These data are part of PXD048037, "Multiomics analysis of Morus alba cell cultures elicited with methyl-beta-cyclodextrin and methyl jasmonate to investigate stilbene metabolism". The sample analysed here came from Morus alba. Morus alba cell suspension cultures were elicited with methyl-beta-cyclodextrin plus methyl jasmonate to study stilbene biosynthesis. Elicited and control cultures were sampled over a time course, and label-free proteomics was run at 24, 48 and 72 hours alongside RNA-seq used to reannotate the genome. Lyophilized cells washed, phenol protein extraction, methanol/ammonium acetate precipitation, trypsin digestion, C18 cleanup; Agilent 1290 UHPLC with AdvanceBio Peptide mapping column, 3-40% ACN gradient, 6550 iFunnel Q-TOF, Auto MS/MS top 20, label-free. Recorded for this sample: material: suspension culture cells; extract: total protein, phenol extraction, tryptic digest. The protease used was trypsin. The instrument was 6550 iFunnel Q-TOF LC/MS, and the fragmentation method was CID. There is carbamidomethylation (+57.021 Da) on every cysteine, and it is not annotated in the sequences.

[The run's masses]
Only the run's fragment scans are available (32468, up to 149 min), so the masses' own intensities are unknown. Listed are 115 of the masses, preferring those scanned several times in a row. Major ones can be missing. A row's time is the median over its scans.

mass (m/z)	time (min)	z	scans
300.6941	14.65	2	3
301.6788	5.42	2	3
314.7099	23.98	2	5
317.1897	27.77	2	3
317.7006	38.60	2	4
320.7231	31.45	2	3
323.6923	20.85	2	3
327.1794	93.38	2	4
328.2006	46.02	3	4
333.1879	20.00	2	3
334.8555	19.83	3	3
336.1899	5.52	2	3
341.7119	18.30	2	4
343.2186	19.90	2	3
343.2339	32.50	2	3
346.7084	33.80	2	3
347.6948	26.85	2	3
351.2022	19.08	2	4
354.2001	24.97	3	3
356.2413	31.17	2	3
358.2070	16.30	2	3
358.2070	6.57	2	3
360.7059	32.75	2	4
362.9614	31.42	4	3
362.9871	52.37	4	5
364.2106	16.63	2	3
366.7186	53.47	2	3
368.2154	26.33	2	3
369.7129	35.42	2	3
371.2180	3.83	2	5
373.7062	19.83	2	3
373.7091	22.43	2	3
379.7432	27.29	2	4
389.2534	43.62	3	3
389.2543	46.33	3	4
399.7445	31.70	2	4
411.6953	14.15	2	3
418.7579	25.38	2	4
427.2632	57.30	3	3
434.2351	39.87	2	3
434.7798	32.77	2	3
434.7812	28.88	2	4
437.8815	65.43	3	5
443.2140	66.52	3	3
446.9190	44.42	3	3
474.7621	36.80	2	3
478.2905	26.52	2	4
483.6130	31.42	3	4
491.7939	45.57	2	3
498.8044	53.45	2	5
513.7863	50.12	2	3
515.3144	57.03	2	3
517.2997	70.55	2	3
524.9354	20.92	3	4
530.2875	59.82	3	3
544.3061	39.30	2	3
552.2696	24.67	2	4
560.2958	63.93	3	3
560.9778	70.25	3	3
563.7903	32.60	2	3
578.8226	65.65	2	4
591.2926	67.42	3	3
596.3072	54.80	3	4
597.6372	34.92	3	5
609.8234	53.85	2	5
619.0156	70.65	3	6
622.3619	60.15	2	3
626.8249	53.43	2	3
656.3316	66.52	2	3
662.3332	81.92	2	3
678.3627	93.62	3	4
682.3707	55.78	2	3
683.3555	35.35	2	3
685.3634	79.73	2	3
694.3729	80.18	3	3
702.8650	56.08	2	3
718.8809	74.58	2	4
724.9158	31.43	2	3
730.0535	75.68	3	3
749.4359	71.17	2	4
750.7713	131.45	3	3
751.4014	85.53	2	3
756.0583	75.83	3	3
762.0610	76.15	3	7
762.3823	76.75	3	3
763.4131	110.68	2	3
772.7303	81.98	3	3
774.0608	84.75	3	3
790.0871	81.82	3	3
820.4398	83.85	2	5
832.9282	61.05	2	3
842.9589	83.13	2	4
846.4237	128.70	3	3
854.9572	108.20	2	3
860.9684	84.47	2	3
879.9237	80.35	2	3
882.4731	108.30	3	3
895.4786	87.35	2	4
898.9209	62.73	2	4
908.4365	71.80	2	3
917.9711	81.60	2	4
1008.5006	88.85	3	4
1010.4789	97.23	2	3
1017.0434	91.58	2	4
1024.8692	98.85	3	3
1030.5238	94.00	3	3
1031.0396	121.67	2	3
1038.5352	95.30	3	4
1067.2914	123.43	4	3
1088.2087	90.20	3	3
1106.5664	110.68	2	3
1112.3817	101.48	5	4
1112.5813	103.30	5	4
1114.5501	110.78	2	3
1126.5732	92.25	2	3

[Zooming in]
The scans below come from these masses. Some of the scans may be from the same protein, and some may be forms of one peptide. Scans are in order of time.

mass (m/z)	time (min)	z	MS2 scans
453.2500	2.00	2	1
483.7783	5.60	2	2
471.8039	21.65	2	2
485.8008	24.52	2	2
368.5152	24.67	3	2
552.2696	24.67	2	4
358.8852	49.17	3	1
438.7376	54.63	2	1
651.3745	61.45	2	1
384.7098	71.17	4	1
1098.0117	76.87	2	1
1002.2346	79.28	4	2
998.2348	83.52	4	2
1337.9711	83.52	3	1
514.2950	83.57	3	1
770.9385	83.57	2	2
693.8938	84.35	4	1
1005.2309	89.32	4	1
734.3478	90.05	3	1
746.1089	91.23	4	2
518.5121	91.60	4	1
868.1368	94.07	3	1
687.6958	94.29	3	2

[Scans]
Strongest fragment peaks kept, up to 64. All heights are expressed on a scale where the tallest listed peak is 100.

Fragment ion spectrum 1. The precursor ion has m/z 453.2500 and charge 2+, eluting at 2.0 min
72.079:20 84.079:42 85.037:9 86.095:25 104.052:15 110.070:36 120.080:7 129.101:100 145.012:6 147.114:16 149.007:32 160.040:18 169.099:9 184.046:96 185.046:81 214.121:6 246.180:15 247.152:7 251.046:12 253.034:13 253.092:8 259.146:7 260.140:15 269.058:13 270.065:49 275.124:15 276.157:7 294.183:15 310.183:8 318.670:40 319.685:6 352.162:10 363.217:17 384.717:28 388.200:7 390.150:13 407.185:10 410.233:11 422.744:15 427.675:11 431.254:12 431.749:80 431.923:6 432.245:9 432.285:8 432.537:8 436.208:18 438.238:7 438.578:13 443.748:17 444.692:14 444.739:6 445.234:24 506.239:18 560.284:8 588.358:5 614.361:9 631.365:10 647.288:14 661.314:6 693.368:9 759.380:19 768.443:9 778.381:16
Assignments: 147.114 = y1, 246.180 = y2, 631.365 = y5, 768.443 = y6, 384.717 = y6(2+), 275.124 = b2, 390.150 = b3, 759.380 = b6, 129.101 = y1-H2O, 614.361 = y5-NH3, 444.739 = precursor-NH3(2+), 72.079 = Imm-V, 84.079 = Imm-K-NH3, 110.070 = Imm-H
Sequences that fit:
  HHDVK[+43.0058]VK, low, 55%
  another sequence or form, low, 45%

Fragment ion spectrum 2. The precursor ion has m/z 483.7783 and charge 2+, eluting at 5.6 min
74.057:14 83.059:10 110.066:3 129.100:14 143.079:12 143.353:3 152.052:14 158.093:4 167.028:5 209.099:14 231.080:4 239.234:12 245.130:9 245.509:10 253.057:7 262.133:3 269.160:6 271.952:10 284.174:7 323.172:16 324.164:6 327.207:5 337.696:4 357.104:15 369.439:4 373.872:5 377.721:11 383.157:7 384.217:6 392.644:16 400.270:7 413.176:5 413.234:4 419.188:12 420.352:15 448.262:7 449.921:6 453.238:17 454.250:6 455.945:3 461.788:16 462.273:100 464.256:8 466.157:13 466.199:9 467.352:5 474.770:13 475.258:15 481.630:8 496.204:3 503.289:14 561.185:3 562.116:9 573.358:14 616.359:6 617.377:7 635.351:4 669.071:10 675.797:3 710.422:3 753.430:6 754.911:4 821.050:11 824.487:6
Assignments: 503.289 = y5, 753.430 = y7, 824.487 = y8, 448.262 = y9(2+), 143.079 = b2, 464.256 = b5, 635.351 = b6, 129.100 = y1-H2O, 337.696 = b7-H2O(2+), 474.770 = precursor-H2O(2+), 475.258 = precursor-NH3(2+)
Sequences that fit:
  AAAHLK[+43.0058]GGAK, very low, 35%
  another sequence or form, moderate, 65%

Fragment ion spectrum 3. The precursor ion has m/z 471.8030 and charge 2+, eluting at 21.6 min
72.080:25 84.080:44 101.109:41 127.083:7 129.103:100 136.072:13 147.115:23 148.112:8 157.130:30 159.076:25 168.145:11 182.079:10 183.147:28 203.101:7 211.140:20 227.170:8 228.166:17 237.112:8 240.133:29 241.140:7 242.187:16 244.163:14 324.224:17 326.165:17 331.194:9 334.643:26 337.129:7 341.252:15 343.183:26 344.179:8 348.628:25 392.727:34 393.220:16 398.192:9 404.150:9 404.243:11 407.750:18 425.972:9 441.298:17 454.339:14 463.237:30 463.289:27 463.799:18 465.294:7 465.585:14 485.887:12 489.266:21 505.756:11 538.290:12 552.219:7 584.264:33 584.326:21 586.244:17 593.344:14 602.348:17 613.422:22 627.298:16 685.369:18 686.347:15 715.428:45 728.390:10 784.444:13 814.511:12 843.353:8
Assignments: 147.115 = y1, 331.194 = y3, 489.266 = y5, 602.348 = y6, 715.428 = y7, 814.511 = y8, 407.750 = y8(2+), 341.252 = b3, 454.339 = b4, 129.103 = y1-H2O, 324.224 = b3-NH3, 101.109 = a1, 463.289 = precursor-NH3(2+), 72.080 = Imm-V, 84.080 = Imm-K-NH3
Sequences that fit:
  KVIISAPSK, very high, 99%

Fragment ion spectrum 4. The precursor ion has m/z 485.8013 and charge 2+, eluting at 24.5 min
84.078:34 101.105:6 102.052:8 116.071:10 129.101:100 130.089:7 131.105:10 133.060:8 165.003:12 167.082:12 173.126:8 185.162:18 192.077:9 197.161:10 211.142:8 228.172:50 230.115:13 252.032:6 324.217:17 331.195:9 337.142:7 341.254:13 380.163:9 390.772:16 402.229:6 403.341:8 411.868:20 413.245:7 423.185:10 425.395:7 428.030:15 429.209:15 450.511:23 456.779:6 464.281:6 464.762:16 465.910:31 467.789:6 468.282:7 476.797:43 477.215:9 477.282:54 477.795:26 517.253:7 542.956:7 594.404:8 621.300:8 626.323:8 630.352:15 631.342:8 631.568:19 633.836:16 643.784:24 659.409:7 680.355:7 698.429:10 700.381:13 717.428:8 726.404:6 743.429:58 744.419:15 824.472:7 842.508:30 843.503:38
Against scan 3, the neutral mass is about 28.00 Da heavier. Shared peaks include that scan's b3 and y3. Moved by the same mass: scan 3's y5 to 517.253, y6 to 630.352, y7 to 743.429, y8 to 842.508.
Assignments: 331.195 = y3, 402.229 = y4, 517.253 = y5, 630.352 = y6, 743.429 = y7, 842.508 = y8, 228.172 = b2, 341.254 = b3, 824.472 = b8, 129.101 = y1-H2O, 726.404 = y7-NH3, 413.245 = y8-NH3(2+), 211.142 = b2-NH3, 476.797 = precursor-H2O(2+), 477.282 = precursor-NH3(2+)
Sequences that fit:
  KVIIS[+27.9949]APSK, moderate, 80%
  KVIISAPS[+27.9949]K, very low, 5%
These differ only in where the modification sits.

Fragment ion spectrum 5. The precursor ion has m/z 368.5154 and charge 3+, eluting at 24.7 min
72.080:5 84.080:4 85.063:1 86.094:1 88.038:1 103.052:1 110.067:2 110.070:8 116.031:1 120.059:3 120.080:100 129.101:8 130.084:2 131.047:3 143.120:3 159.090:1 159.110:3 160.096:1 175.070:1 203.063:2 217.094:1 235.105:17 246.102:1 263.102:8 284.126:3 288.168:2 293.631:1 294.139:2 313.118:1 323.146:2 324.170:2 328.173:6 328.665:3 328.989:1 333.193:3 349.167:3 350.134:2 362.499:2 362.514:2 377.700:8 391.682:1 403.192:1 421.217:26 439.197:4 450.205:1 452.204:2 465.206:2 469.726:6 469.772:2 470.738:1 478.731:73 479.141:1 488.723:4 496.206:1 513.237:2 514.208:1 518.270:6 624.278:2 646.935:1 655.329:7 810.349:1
Assignments: 333.193 = y2, 518.270 = y4, 655.329 = y5, 377.700 = y6(2+), 421.217 = y7(2+), 478.731 = y8(2+), 263.102 = b2, 350.134 = b3, 293.631 = b5(2+), 129.101 = y1-H2O, 130.084 = y1-NH3, 469.726 = y8-H2O(2+), 235.105 = a2, 362.514 = precursor-H2O(3+), 323.146 = HGQ internal, 72.080 = Imm-V, 84.080 = Imm-K-NH3, 88.038 = Imm-D, 110.070 = Imm-H, 120.080 = Imm-F, 159.090 = Imm-W
Sequences that fit:
  FDSVHGQWK, very high, 99%

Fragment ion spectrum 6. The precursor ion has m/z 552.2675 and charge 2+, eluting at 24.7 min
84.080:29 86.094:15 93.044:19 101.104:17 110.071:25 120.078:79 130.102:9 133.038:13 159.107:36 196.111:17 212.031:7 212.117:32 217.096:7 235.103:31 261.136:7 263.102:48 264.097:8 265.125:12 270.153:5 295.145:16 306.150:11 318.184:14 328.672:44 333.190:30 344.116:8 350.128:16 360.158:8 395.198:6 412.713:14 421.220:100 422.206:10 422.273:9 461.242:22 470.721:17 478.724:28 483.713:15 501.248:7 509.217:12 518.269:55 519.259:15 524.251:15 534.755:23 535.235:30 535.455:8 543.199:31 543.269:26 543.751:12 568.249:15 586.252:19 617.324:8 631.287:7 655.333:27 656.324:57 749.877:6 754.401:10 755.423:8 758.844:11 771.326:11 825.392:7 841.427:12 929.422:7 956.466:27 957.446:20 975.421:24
Same neutral mass as scan 5, in a different charge state and at about the same time. The peaks in common include scan 5's b2, b3, y2, y4, y5, y7(2+) and y8(2+).
Assignments: 333.190 = y2, 461.242 = y3, 518.269 = y4, 655.333 = y5, 754.401 = y6, 841.427 = y7, 421.220 = y7(2+), 956.466 = y8, 478.724 = y8(2+), 263.102 = b2, 350.128 = b3, 586.252 = b5, 771.326 = b7, 501.248 = y4-NH3, 412.713 = y7-NH3(2+), 568.249 = b5-H2O, 235.103 = a2, 543.269 = precursor-H2O(2+), 543.751 = precursor-NH3(2+), 84.080 = Imm-K-NH3, 110.071 = Imm-H, 120.078 = Imm-F
Sequences that fit:
  FDSVHGQWK, very high, 99%

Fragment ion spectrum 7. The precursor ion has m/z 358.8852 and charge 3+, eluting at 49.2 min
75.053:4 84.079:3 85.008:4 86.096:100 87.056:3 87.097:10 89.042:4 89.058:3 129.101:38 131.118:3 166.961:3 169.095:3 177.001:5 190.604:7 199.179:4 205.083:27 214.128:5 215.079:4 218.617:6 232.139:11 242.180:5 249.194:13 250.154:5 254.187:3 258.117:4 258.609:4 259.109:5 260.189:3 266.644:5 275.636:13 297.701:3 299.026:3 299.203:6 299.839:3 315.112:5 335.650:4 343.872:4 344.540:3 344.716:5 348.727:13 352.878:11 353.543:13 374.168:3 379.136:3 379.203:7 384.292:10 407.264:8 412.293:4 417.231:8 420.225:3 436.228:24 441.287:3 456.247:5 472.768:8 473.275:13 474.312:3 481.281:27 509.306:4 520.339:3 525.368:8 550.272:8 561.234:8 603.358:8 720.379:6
Assignments: 232.139 = y2, 379.203 = y3, 436.228 = y4, 218.617 = y4(2+), 550.272 = y5, 275.636 = y5(2+), 720.379 = y7, 417.231 = y8(2+), 481.281 = y9(2+), 412.293 = b4, 525.368 = b5, 348.727 = b7(2+), 214.128 = y2-H2O, 472.768 = y9-NH3(2+), 254.187 = b5-H2O(2+), 384.292 = a4, 352.878 = precursor-H2O(3+), 84.079 = Imm-K-NH3, 86.096 = Imm-L/I, 87.056 = Imm-N
Sequences that fit:
  IKIGINGFGR, very high, 99%

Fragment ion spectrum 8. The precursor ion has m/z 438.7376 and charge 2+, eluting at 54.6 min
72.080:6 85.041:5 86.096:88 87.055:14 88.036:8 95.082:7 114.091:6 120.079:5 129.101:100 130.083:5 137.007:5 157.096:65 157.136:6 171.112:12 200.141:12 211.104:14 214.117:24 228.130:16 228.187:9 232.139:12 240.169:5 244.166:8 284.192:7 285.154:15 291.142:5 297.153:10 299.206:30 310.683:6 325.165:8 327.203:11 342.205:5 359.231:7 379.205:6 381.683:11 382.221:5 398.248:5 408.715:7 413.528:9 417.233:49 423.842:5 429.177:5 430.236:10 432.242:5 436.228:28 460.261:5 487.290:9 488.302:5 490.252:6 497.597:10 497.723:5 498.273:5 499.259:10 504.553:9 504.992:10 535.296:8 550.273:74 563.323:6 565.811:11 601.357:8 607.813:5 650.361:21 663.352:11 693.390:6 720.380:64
Compared with scan 7, the neutral mass is about 198.17 Da lighter. Recurring here: scan 7's y2, y3, y4, y5 and y7. Shifted by that mass: scan 7's b4 to 214.117 (b2 here), b5 to 327.203 (b3 here).
Assignments: 232.139 = y2, 379.205 = y3, 436.228 = y4, 550.273 = y5, 663.352 = y6, 720.380 = y7, 157.096 = b1, 214.117 = b2, 327.203 = b3, 498.273 = b5, 129.101 = a1, 299.206 = a3, 171.112 = GI internal, 285.154 = GIN internal, 86.096 = Imm-L/I, 87.055 = Imm-N, 120.079 = Imm-F
Sequences that fit:
  [+43.0058]-IGINGFGR, high, 90%

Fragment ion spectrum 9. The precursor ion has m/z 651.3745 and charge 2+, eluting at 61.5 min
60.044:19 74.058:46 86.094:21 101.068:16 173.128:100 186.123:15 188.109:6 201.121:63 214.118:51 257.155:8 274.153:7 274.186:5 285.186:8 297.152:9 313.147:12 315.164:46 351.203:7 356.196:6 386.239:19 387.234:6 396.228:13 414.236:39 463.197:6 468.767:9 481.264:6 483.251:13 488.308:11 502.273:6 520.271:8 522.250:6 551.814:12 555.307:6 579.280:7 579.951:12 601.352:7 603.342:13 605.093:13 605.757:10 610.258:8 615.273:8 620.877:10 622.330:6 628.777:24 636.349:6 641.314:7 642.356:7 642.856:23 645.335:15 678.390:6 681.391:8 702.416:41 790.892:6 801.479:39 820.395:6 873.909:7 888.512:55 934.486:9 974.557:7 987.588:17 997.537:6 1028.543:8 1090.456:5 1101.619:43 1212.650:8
Assignments: 274.186 = y2, 488.308 = y4, 603.342 = y5, 702.416 = y6, 801.479 = y7, 888.512 = y8, 987.588 = y9, 1101.619 = y10, 201.121 = b2, 315.164 = b3, 414.236 = b4, 1028.543 = b10, 257.155 = y2-NH3, 297.152 = b3-H2O, 396.228 = b4-H2O, 483.251 = b5-H2O, 681.391 = b7-H2O, 173.128 = a2, 386.239 = a4, 642.356 = precursor-H2O(2+), 642.856 = precursor-NH3(2+), 186.123 = VN-CO internal, 214.118 = VN internal, 60.044 = Imm-S, 86.094 = Imm-L/I
Sequences that fit:
  TVNVSVVDLTVR, very high, 99%

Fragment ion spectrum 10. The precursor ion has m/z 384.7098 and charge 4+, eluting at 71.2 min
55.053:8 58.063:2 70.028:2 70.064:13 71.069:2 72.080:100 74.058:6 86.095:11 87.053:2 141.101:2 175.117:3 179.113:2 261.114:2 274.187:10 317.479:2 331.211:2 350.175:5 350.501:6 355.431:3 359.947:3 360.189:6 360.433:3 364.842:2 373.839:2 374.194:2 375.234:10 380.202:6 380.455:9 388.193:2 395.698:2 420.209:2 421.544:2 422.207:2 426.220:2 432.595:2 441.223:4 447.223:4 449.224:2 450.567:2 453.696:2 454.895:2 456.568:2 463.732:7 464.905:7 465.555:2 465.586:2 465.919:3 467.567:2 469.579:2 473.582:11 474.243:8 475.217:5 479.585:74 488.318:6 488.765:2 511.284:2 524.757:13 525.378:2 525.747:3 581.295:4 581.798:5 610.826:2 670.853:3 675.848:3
Assignments: 175.117 = y1, 274.187 = y2, 375.234 = y3, 488.318 = y4, 463.732 = y8(2+), 511.284 = b5, 179.113 = y3-H2O(2+), 610.826 = y11-H2O(2+), 380.202 = precursor-H2O(4+), 380.455 = precursor-NH3(4+), 70.064 = Imm-P, 72.080 = Imm-V, 86.095 = Imm-L/I
Sequences that fit:
  VPTVNVSVVDLTVR with a potassium ion in place of a proton (+37.956 Da) (unlocalised), low, 40%
  another sequence or form, low, 60%

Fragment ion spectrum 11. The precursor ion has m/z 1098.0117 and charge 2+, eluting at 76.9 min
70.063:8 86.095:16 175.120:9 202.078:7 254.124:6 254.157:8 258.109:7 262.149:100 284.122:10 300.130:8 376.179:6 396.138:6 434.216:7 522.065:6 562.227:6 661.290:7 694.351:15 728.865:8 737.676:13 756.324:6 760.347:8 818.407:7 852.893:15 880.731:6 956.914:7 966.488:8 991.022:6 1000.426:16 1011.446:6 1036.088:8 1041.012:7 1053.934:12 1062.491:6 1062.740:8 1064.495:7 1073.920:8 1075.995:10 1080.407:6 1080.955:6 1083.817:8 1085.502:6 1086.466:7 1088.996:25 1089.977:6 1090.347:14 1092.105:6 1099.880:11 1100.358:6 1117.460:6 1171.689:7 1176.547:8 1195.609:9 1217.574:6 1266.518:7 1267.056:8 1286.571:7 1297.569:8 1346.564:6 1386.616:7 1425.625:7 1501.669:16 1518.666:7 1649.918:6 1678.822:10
Assignments: 175.120 = y1, 262.149 = y2, 694.351 = y6, 1195.609 = y11, 1000.426 = b9, 1386.616 = b13, 1501.669 = b14, 1088.996 = precursor-H2O(2+), 86.095 = Imm-L/I
Sequences that fit:
  GILGYTEEDVVSTDFIGDSR plus a sodium ion in place of a proton (+21.982 Da), site not determined, low, 40%
  another sequence or form, low, 60%

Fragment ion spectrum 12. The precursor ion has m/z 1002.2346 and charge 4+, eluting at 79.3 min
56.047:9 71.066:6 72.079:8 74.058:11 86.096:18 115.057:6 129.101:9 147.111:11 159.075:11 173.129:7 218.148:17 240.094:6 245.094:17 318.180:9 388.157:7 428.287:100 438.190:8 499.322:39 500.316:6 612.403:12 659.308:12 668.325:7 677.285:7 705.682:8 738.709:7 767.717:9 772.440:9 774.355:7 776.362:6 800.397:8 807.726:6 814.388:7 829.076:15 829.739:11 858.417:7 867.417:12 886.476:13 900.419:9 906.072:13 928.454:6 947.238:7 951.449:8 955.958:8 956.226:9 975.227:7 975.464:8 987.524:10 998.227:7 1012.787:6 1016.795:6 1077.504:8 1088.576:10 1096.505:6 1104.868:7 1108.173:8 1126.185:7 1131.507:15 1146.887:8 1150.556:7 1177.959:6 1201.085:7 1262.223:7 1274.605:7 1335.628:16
Assignments: 147.111 = y1, 218.148 = y2, 428.287 = y4, 499.322 = y5, 612.403 = y6, 772.440 = y7, 886.476 = y8, 987.524 = y9, 1088.576 = y10, 1335.628 = y12, 668.325 = y12(2+), 1077.504 = y29(3+), 677.285 = b6, 776.362 = b7, 1150.556 = b20(2+), 800.397 = b21(3+), 867.417 = b23(3+), 129.101 = y1-H2O, 659.308 = y12-H2O(2+), 1274.605 = y23-NH3(2+), 159.075 = a2, 245.094 = PM[+15.9949] internal, 72.079 = Imm-V, 86.096 = Imm-L/I
Sequences that fit:
  DAPM[+15.9949]FVVGVNEHEYKPELDIVSNASCTTNCLAPLAK, high, 90%

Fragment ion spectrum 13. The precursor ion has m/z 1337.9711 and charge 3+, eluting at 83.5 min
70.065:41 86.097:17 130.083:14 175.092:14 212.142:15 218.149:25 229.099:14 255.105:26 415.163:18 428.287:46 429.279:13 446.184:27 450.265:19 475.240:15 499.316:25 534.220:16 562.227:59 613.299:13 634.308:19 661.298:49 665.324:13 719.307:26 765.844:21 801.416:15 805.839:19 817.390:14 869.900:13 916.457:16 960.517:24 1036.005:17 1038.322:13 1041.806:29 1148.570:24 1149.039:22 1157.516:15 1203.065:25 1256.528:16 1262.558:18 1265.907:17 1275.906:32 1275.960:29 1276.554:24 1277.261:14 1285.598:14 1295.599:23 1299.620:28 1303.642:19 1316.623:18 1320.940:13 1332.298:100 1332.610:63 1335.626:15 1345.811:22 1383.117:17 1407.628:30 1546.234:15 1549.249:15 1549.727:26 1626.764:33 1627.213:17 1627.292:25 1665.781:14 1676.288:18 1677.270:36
Assignments: 218.149 = y2, 428.287 = y4, 499.316 = y5, 1335.626 = y12, 1626.764 = y29(2+), 1676.288 = y30(2+), 1299.620 = y35(3+), 415.163 = b4, 562.227 = b5, 661.298 = b6, 817.390 = b8, 916.457 = b9, 805.839 = b14(2+), 869.900 = b15(2+), 1203.065 = b21(2+), 1332.298 = precursor-NH3(3+), 70.065 = Imm-P, 86.097 = Imm-L/I
Sequences that fit:
  DAPMFVVGVNEHEYKPELDIVSNASCTTNCLAPLAK + a sodium ion in place of a proton (+21.982 Da) (site open), low, 40%
  another sequence or form, low, 60%

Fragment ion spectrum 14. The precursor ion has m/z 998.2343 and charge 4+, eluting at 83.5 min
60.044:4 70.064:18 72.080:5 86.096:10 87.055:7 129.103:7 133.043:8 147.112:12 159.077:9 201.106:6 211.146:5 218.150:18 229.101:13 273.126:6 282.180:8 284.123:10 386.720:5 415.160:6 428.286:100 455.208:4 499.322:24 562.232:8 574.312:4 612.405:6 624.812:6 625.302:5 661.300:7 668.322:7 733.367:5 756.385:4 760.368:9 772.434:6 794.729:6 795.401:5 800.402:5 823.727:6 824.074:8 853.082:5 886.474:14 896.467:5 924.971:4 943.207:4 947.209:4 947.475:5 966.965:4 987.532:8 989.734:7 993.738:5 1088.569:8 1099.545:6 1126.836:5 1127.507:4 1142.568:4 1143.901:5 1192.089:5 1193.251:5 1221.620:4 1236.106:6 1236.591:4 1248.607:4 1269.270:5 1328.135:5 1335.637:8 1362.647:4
Compared with scan 12, the neutral mass is about 16.00 Da lighter. Recurring here: that scan's y5, y6, y7, y8, y9, y10, y12 and y12(2+). Shifted by that mass: scan 12's b7 to 760.368.
Assignments: 147.112 = y1, 218.150 = y2, 428.286 = y4, 499.322 = y5, 612.405 = y6, 772.434 = y7, 386.720 = y7(2+), 886.474 = y8, 987.532 = y9, 1088.569 = y10, 1248.607 = y11, 624.812 = y11(2+), 1335.637 = y12, 668.322 = y12(2+), 284.123 = b3, 415.160 = b4, 562.232 = b5, 661.300 = b6, 760.368 = b7, 1192.089 = b21(2+), 824.074 = b22(3+), 1328.135 = b24(2+), 1126.836 = b30(3+), 129.103 = y1-H2O, 1362.647 = b25-H2O(2+), 159.077 = a2, 993.738 = precursor-H2O(4+), 201.106 = PM-CO internal, 229.101 = PM internal, 282.180 = LAP internal, 60.044 = Imm-S, 70.064 = Imm-P, 72.080 = Imm-V, 86.096 = Imm-L/I, 87.055 = Imm-N, 133.043 = Imm-C(cam)
Sequences that fit:
  DAPMFVVGVNEHEYKPELDIVSNASCTTNCLAPLAK, very high, 99%

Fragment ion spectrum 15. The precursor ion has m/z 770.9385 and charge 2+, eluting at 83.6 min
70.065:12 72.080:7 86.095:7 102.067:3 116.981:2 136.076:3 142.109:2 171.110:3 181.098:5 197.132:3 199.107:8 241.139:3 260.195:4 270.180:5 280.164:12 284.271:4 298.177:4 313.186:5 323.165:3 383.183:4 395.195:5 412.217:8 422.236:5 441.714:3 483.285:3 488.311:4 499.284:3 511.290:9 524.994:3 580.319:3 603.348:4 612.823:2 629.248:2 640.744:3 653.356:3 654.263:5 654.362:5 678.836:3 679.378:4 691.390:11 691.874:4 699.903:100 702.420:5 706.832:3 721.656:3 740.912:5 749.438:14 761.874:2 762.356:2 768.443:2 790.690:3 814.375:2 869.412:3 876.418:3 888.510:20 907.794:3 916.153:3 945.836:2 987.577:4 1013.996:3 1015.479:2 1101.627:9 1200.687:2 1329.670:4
Compared with scan 9, this peptide measures about 239.13 Da heavier. The peaks in common include scan 9's y4, y5, y6, y8, y9 and y10. Moved by the same mass: scan 9's b4 to 653.356 (b6 here).
Assignments: 488.311 = y4, 603.348 = y5, 702.420 = y6, 888.510 = y8, 987.577 = y9, 1101.627 = y10, 1200.687 = y11, 699.903 = y13(2+), 653.356 = b6, 691.390 = y13-NH3(2+), 323.165 = b3-H2O, 422.236 = b4-H2O, 313.186 = a3, 171.110 = PT-CO internal, 181.098 = PT-H2O internal, 199.107 = PT internal, 280.164 = PTV-H2O internal, 298.177 = PTV internal, 412.217 = PTVN internal, 70.065 = Imm-P, 72.080 = Imm-V, 86.095 = Imm-L/I
Sequences that fit:
  [+43.0058]-VPTVNVSVVDLTVR, high, 90%

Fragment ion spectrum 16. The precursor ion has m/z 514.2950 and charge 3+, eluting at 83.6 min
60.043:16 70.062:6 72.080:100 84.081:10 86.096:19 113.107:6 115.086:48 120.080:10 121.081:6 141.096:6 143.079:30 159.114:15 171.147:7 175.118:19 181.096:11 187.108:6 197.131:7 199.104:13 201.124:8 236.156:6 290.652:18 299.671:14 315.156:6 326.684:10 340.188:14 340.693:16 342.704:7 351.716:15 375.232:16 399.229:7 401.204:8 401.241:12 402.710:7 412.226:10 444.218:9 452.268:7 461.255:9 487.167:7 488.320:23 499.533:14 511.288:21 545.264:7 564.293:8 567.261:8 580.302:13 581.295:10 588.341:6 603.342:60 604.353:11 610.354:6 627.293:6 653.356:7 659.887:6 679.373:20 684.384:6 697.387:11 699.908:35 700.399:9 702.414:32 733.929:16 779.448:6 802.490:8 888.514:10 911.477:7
Same neutral mass as scan 15, in a different charge state and at about the same time. Shared peaks include scan 15's b6, y4, y5, y6, y8 and y13(2+).
Assignments: 175.118 = y1, 375.232 = y3, 488.320 = y4, 603.342 = y5, 702.414 = y6, 351.716 = y6(2+), 401.241 = y7(2+), 888.514 = y8, 699.908 = y13(2+), 143.079 = b1, 653.356 = b6, 342.704 = y6-H2O(2+), 115.086 = a1, 159.114 = VS-CO internal, 187.108 = VS internal, 201.124 = TV internal, 401.204 = SVVD internal, 511.288 = PTVNV internal, 60.043 = Imm-S, 72.080 = Imm-V, 86.096 = Imm-L/I
Sequences that fit:
  [+43.0058]-VPTVNVSVVDLTVR, moderate, 65%
  another sequence or form, very low, 35%

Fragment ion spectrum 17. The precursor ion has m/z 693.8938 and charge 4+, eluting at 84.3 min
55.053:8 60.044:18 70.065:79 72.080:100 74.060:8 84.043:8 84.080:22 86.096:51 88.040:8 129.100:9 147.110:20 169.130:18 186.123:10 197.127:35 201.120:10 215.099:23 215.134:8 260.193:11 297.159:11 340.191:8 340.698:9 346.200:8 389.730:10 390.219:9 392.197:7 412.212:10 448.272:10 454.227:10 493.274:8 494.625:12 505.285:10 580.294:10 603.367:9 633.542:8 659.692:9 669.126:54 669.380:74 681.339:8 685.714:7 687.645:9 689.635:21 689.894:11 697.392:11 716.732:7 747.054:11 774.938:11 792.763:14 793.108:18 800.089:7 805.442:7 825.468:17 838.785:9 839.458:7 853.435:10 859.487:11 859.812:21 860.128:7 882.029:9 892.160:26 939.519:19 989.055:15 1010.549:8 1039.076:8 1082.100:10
Assignments: 147.110 = y1, 74.060 = y1(2+), 260.193 = y2, 681.339 = y5, 853.435 = y7, 774.938 = y13(2+), 825.468 = y14(2+), 939.519 = y16(2+), 989.055 = y17(2+), 1082.100 = y19(2+), 792.763 = y21(3+), 859.487 = y23(3+), 669.126 = y24(4+), 197.127 = b2, 697.392 = b7, 1010.549 = b10, 129.100 = y1-H2O, 454.227 = y8-NH3(2+), 493.274 = b5-H2O, 689.635 = precursor-NH3(4+), 60.044 = Imm-S, 70.065 = Imm-P, 72.080 = Imm-V, 84.043 = Imm-E-H2O, 84.080 = Imm-K-NH3, 86.096 = Imm-L/I, 88.040 = Imm-D, 669.380 = y24(4+) iso1
Sequences that fit:
  VPTVNVSVVDLTVRIQKAATYEEIK, very high, 99%

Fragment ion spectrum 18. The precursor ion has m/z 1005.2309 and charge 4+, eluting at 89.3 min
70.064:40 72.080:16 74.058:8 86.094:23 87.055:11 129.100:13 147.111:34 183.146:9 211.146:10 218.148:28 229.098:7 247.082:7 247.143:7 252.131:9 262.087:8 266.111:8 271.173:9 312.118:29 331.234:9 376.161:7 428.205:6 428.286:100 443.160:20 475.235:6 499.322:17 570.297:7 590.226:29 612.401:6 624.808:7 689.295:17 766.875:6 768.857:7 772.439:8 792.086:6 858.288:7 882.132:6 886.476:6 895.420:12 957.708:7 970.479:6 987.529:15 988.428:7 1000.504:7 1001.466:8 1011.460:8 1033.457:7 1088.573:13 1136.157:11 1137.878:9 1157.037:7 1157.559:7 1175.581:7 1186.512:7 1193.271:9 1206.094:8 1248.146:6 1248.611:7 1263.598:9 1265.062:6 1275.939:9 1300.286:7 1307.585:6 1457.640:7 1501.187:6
Assignments: 147.111 = y1, 218.148 = y2, 331.234 = y3, 428.286 = y4, 499.322 = y5, 612.401 = y6, 772.439 = y7, 886.476 = y8, 987.529 = y9, 1088.573 = y10, 1248.611 = y11, 624.808 = y11(2+), 312.118 = b3, 443.160 = b4, 590.226 = b5, 689.295 = b6, 1206.094 = b21(2+), 1136.157 = b30(3+), 129.100 = y1-H2O, 1307.585 = b12-NH3, 229.098 = PM internal, 247.143 = FV internal, 262.087 = CT internal, 475.235 = PMFV internal, 70.064 = Imm-P, 72.080 = Imm-V, 86.094 = Imm-L/I, 87.055 = Imm-N
Sequences that fit:
  [+27.9949]-DAPMFVVGVNEHEYKPELDIVSNASCTTNCLAPLAK, low, 40%
  another sequence or form, low, 60%

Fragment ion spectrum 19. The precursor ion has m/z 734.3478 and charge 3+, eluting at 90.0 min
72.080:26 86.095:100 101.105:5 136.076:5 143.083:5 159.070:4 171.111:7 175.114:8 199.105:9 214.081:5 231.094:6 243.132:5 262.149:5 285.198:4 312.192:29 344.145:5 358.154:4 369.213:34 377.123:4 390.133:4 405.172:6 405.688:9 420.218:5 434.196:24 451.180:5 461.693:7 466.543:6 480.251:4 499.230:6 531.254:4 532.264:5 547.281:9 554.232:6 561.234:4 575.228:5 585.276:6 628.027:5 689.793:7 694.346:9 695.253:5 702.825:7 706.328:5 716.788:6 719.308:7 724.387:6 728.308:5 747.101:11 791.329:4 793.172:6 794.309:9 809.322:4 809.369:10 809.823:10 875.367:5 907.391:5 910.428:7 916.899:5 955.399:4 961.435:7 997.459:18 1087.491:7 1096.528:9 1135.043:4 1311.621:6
Assignments: 262.149 = y2, 434.196 = y4, 547.281 = y5, 694.346 = y6, 809.369 = y7, 910.428 = y8, 997.459 = y9, 499.230 = y9(2+), 1096.528 = y10, 916.899 = y16(2+), 199.105 = b2, 312.192 = b3, 369.213 = b4, 532.264 = b5, 1087.491 = b10-H2O, 171.111 = a2, 231.094 = TE internal, 344.145 = EDV internal, 451.180 = GYTE internal, 72.080 = Imm-V, 86.095 = Imm-L/I, 136.076 = Imm-Y
Sequences that fit:
  [+27.9949]-GILGYTEEDVVSTDFIGDSR, high, 85%
  another sequence or form, very low, 15%

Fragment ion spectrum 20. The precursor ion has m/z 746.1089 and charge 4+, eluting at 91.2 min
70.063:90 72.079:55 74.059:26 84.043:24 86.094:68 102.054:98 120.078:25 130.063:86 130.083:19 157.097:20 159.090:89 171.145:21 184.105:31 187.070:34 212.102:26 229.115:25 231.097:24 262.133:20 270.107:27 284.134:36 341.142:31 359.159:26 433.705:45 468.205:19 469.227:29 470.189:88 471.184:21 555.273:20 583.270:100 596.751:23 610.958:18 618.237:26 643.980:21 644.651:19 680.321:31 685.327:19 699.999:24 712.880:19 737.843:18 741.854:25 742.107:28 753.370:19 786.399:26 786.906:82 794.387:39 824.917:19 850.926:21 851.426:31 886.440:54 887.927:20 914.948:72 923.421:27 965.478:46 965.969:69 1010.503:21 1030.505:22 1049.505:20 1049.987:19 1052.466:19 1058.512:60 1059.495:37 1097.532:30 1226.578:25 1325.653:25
Assignments: none made
Sequences that fit: no peptide assigned

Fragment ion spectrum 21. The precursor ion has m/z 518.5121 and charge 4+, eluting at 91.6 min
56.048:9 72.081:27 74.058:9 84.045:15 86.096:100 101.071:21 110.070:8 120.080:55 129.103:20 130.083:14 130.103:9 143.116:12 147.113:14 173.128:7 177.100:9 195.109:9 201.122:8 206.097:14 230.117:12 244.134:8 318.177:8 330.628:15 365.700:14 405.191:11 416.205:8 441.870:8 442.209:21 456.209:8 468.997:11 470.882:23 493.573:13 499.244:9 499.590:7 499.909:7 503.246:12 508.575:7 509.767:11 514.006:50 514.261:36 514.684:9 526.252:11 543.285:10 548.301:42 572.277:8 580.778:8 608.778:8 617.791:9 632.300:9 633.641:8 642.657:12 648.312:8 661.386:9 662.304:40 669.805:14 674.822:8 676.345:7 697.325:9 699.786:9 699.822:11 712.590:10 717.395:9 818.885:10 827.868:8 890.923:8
Assignments: 147.113 = y1, 548.301 = y5, 661.386 = y6, 318.177 = b3, 662.304 = b12(2+), 129.103 = y1-H2O, 818.885 = y15-H2O(2+), 177.100 = a2, 514.006 = precursor-H2O(4+), 173.128 = TV-CO internal, 201.122 = TV internal, 72.081 = Imm-V, 84.045 = Imm-Q-NH3, 86.096 = Imm-L/I, 101.071 = Imm-Q, 110.070 = Imm-H, 120.080 = Imm-F, 514.261 = precursor-H2O(4+) iso1
Sequences that fit:
  FGIVEGLMTTVHSITATQK plus a calcium ion in place of two protons (+37.947 Da), site not determined, very low, 25%
  another sequence or form, moderate, 75%

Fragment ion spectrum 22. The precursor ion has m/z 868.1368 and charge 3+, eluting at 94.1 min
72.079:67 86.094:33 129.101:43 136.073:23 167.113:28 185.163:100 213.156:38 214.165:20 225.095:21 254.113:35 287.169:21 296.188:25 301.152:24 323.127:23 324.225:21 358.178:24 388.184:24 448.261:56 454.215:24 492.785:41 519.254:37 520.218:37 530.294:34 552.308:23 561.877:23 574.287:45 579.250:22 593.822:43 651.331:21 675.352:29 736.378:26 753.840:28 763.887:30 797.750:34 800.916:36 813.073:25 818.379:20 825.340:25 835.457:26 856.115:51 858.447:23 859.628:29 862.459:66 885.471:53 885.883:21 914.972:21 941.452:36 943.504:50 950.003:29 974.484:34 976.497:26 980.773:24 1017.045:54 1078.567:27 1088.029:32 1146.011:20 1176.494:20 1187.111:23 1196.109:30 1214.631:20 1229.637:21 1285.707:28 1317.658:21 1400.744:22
Assignments: 885.471 = y8, 593.822 = y11(2+), 1317.658 = y12, 858.447 = y16(2+), 943.504 = y18(2+), 1017.045 = y19(2+), 213.156 = b2, 1285.707 = b12, 1078.567 = b20(2+), 129.101 = y1-H2O, 530.294 = y5-H2O, 1187.111 = y22-NH3(2+), 552.308 = b5-H2O, 800.916 = b15-H2O(2+), 185.163 = a2, 862.459 = precursor-NH3(3+), 72.079 = Imm-V, 86.094 = Imm-L/I
Sequences that fit:
  VINDKFGIVEGLMTTVHSITATQK, high, 90%

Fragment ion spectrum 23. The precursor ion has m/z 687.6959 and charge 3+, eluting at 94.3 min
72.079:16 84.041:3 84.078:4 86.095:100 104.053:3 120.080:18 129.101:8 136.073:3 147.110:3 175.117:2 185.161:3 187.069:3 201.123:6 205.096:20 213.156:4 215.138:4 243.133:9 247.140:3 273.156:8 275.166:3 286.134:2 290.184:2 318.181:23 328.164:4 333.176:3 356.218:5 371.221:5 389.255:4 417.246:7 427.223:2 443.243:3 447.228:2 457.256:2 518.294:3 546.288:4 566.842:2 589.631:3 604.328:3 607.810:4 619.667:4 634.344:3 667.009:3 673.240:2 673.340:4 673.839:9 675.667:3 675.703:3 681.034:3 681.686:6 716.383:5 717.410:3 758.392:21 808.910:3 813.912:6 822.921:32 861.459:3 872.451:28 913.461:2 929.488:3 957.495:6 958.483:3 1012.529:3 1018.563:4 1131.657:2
Assignments: 147.110 = y1, 275.166 = y2, 913.461 = y8, 1012.529 = y9, 607.810 = y11(2+), 673.340 = y12(2+), 758.392 = y14(2+), 822.921 = y15(2+), 872.451 = y16(2+), 957.495 = y18(2+), 205.096 = b2, 318.181 = b3, 417.246 = b4, 546.288 = b5, 716.383 = b7, 129.101 = y1-H2O, 813.912 = y15-H2O(2+), 290.184 = a3, 389.255 = a4, 518.294 = a5, 681.686 = precursor-H2O(3+), 187.069 = EG internal, 201.123 = TV internal, 213.156 = IV internal, 215.138 = IT internal, 72.079 = Imm-V, 86.095 = Imm-L/I, 104.053 = Imm-M, 120.080 = Imm-F
Sequences that fit:
  FGIVEGLMTTVHS[+27.9949]ITATQK, very low, 20%
  FGIVEGLMTTVHSIT[+27.9949]ATQK, very low, 10%
  FGIVEGLMTTVHSITAT[+27.9949]QK, very low, 10%
  another sequence or form, low, 60%
These differ only in where the modification sits.

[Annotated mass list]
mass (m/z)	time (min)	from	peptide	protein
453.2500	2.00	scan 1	HHDVK[+43.0058]VK (uncertain)	Glyceraldehyde-3-phosphate dehydrogenase (W9RTC6), if the peptide is right
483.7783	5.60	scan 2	AAAHLK[+43.0058]GGAK (only a guess)	Glyceraldehyde-3-phosphate dehydrogenase (W9RTC6), if the peptide is right
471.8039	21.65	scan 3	KVIISAPSK	Glyceraldehyde-3-phosphate dehydrogenase (W9RTC6)
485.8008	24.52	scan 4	KVIIS[+27.9949]APSK (site uncertain)	Glyceraldehyde-3-phosphate dehydrogenase (W9RTC6)
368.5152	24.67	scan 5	FDSVHGQWK	Glyceraldehyde-3-phosphate dehydrogenase (W9RTC6)
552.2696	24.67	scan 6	FDSVHGQWK	Glyceraldehyde-3-phosphate dehydrogenase (W9RTC6)
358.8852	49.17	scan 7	IKIGINGFGR	Glyceraldehyde-3-phosphate dehydrogenase (W9RTC6)
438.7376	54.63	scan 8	[+43.0058]-IGINGFGR	Glyceraldehyde-3-phosphate dehydrogenase (W9RTC6)
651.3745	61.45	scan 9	TVNVSVVDLTVR	a variant or close relative of Glyceraldehyde-3-phosphate dehydrogenase (W9RTC6)
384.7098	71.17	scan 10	VPTVNVSVVDLTVR plus a potassium ion in place of a proton (+37.956 Da), site not determined (only a guess)	a variant or close relative of Glyceraldehyde-3-phosphate dehydrogenase (W9RTC6), if the peptide is right
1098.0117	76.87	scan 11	GILGYTEEDVVSTDFIGDSR with a sodium ion in place of a proton (+21.982 Da); the site is not settled (only a guess)	a variant or close relative of Glyceraldehyde-3-phosphate dehydrogenase (W9RTC6), if the peptide is right
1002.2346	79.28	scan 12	DAPM[+15.9949]FVVGVNEHEYKPELDIVSNASCTTNCLAPLAK	Glyceraldehyde-3-phosphate dehydrogenase (W9RTC6)
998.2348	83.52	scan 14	DAPMFVVGVNEHEYKPELDIVSNASCTTNCLAPLAK	Glyceraldehyde-3-phosphate dehydrogenase (W9RTC6)
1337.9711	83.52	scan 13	DAPMFVVGVNEHEYKPELDIVSNASCTTNCLAPLAK with a sodium ion in place of a proton (+21.982 Da) (unlocalised) (only a guess)	Glyceraldehyde-3-phosphate dehydrogenase (W9RTC6), if the peptide is right
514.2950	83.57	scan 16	[+43.0058]-VPTVNVSVVDLTVR (uncertain)	a variant or close relative of Glyceraldehyde-3-phosphate dehydrogenase (W9RTC6), if the peptide is right
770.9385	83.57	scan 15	[+43.0058]-VPTVNVSVVDLTVR	a variant or close relative of Glyceraldehyde-3-phosphate dehydrogenase (W9RTC6)
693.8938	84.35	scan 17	VPTVNVSVVDLTVRIQKAATYEEIK	a variant or close relative of Glyceraldehyde-3-phosphate dehydrogenase (W9RTC6)
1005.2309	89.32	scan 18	[+27.9949]-DAPMFVVGVNEHEYKPELDIVSNASCTTNCLAPLAK (only a guess)	Glyceraldehyde-3-phosphate dehydrogenase (W9RTC6), if the peptide is right
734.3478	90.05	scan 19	[+27.9949]-GILGYTEEDVVSTDFIGDSR	a variant or close relative of Glyceraldehyde-3-phosphate dehydrogenase (W9RTC6)
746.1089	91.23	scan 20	unlabelled	-
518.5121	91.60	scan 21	FGIVEGLMTTVHSITATQK with a calcium ion in place of two protons (+37.947 Da) (unlocalised) (only a guess)	Glyceraldehyde-3-phosphate dehydrogenase (W9RTC6), if the peptide is right
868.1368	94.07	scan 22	VINDKFGIVEGLMTTVHSITATQK	Glyceraldehyde-3-phosphate dehydrogenase (W9RTC6)
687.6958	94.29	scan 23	FGIVEGLMTTVHS[+27.9949]ITATQK (only a guess)	Glyceraldehyde-3-phosphate dehydrogenase (W9RTC6), if the peptide is right

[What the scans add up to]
- Scans 3, 4, 5, 6, 7, 8, 9, 12, 14, 15, 17, 19 and 22: 10 peptides of Glyceraldehyde-3-phosphate dehydrogenase (L484_006727, W9RTC6, Morus notabilis) or of its close relatives. Scans 1, 2, 10, 11, 13, 16, 18, 21 and 23 may belong here too.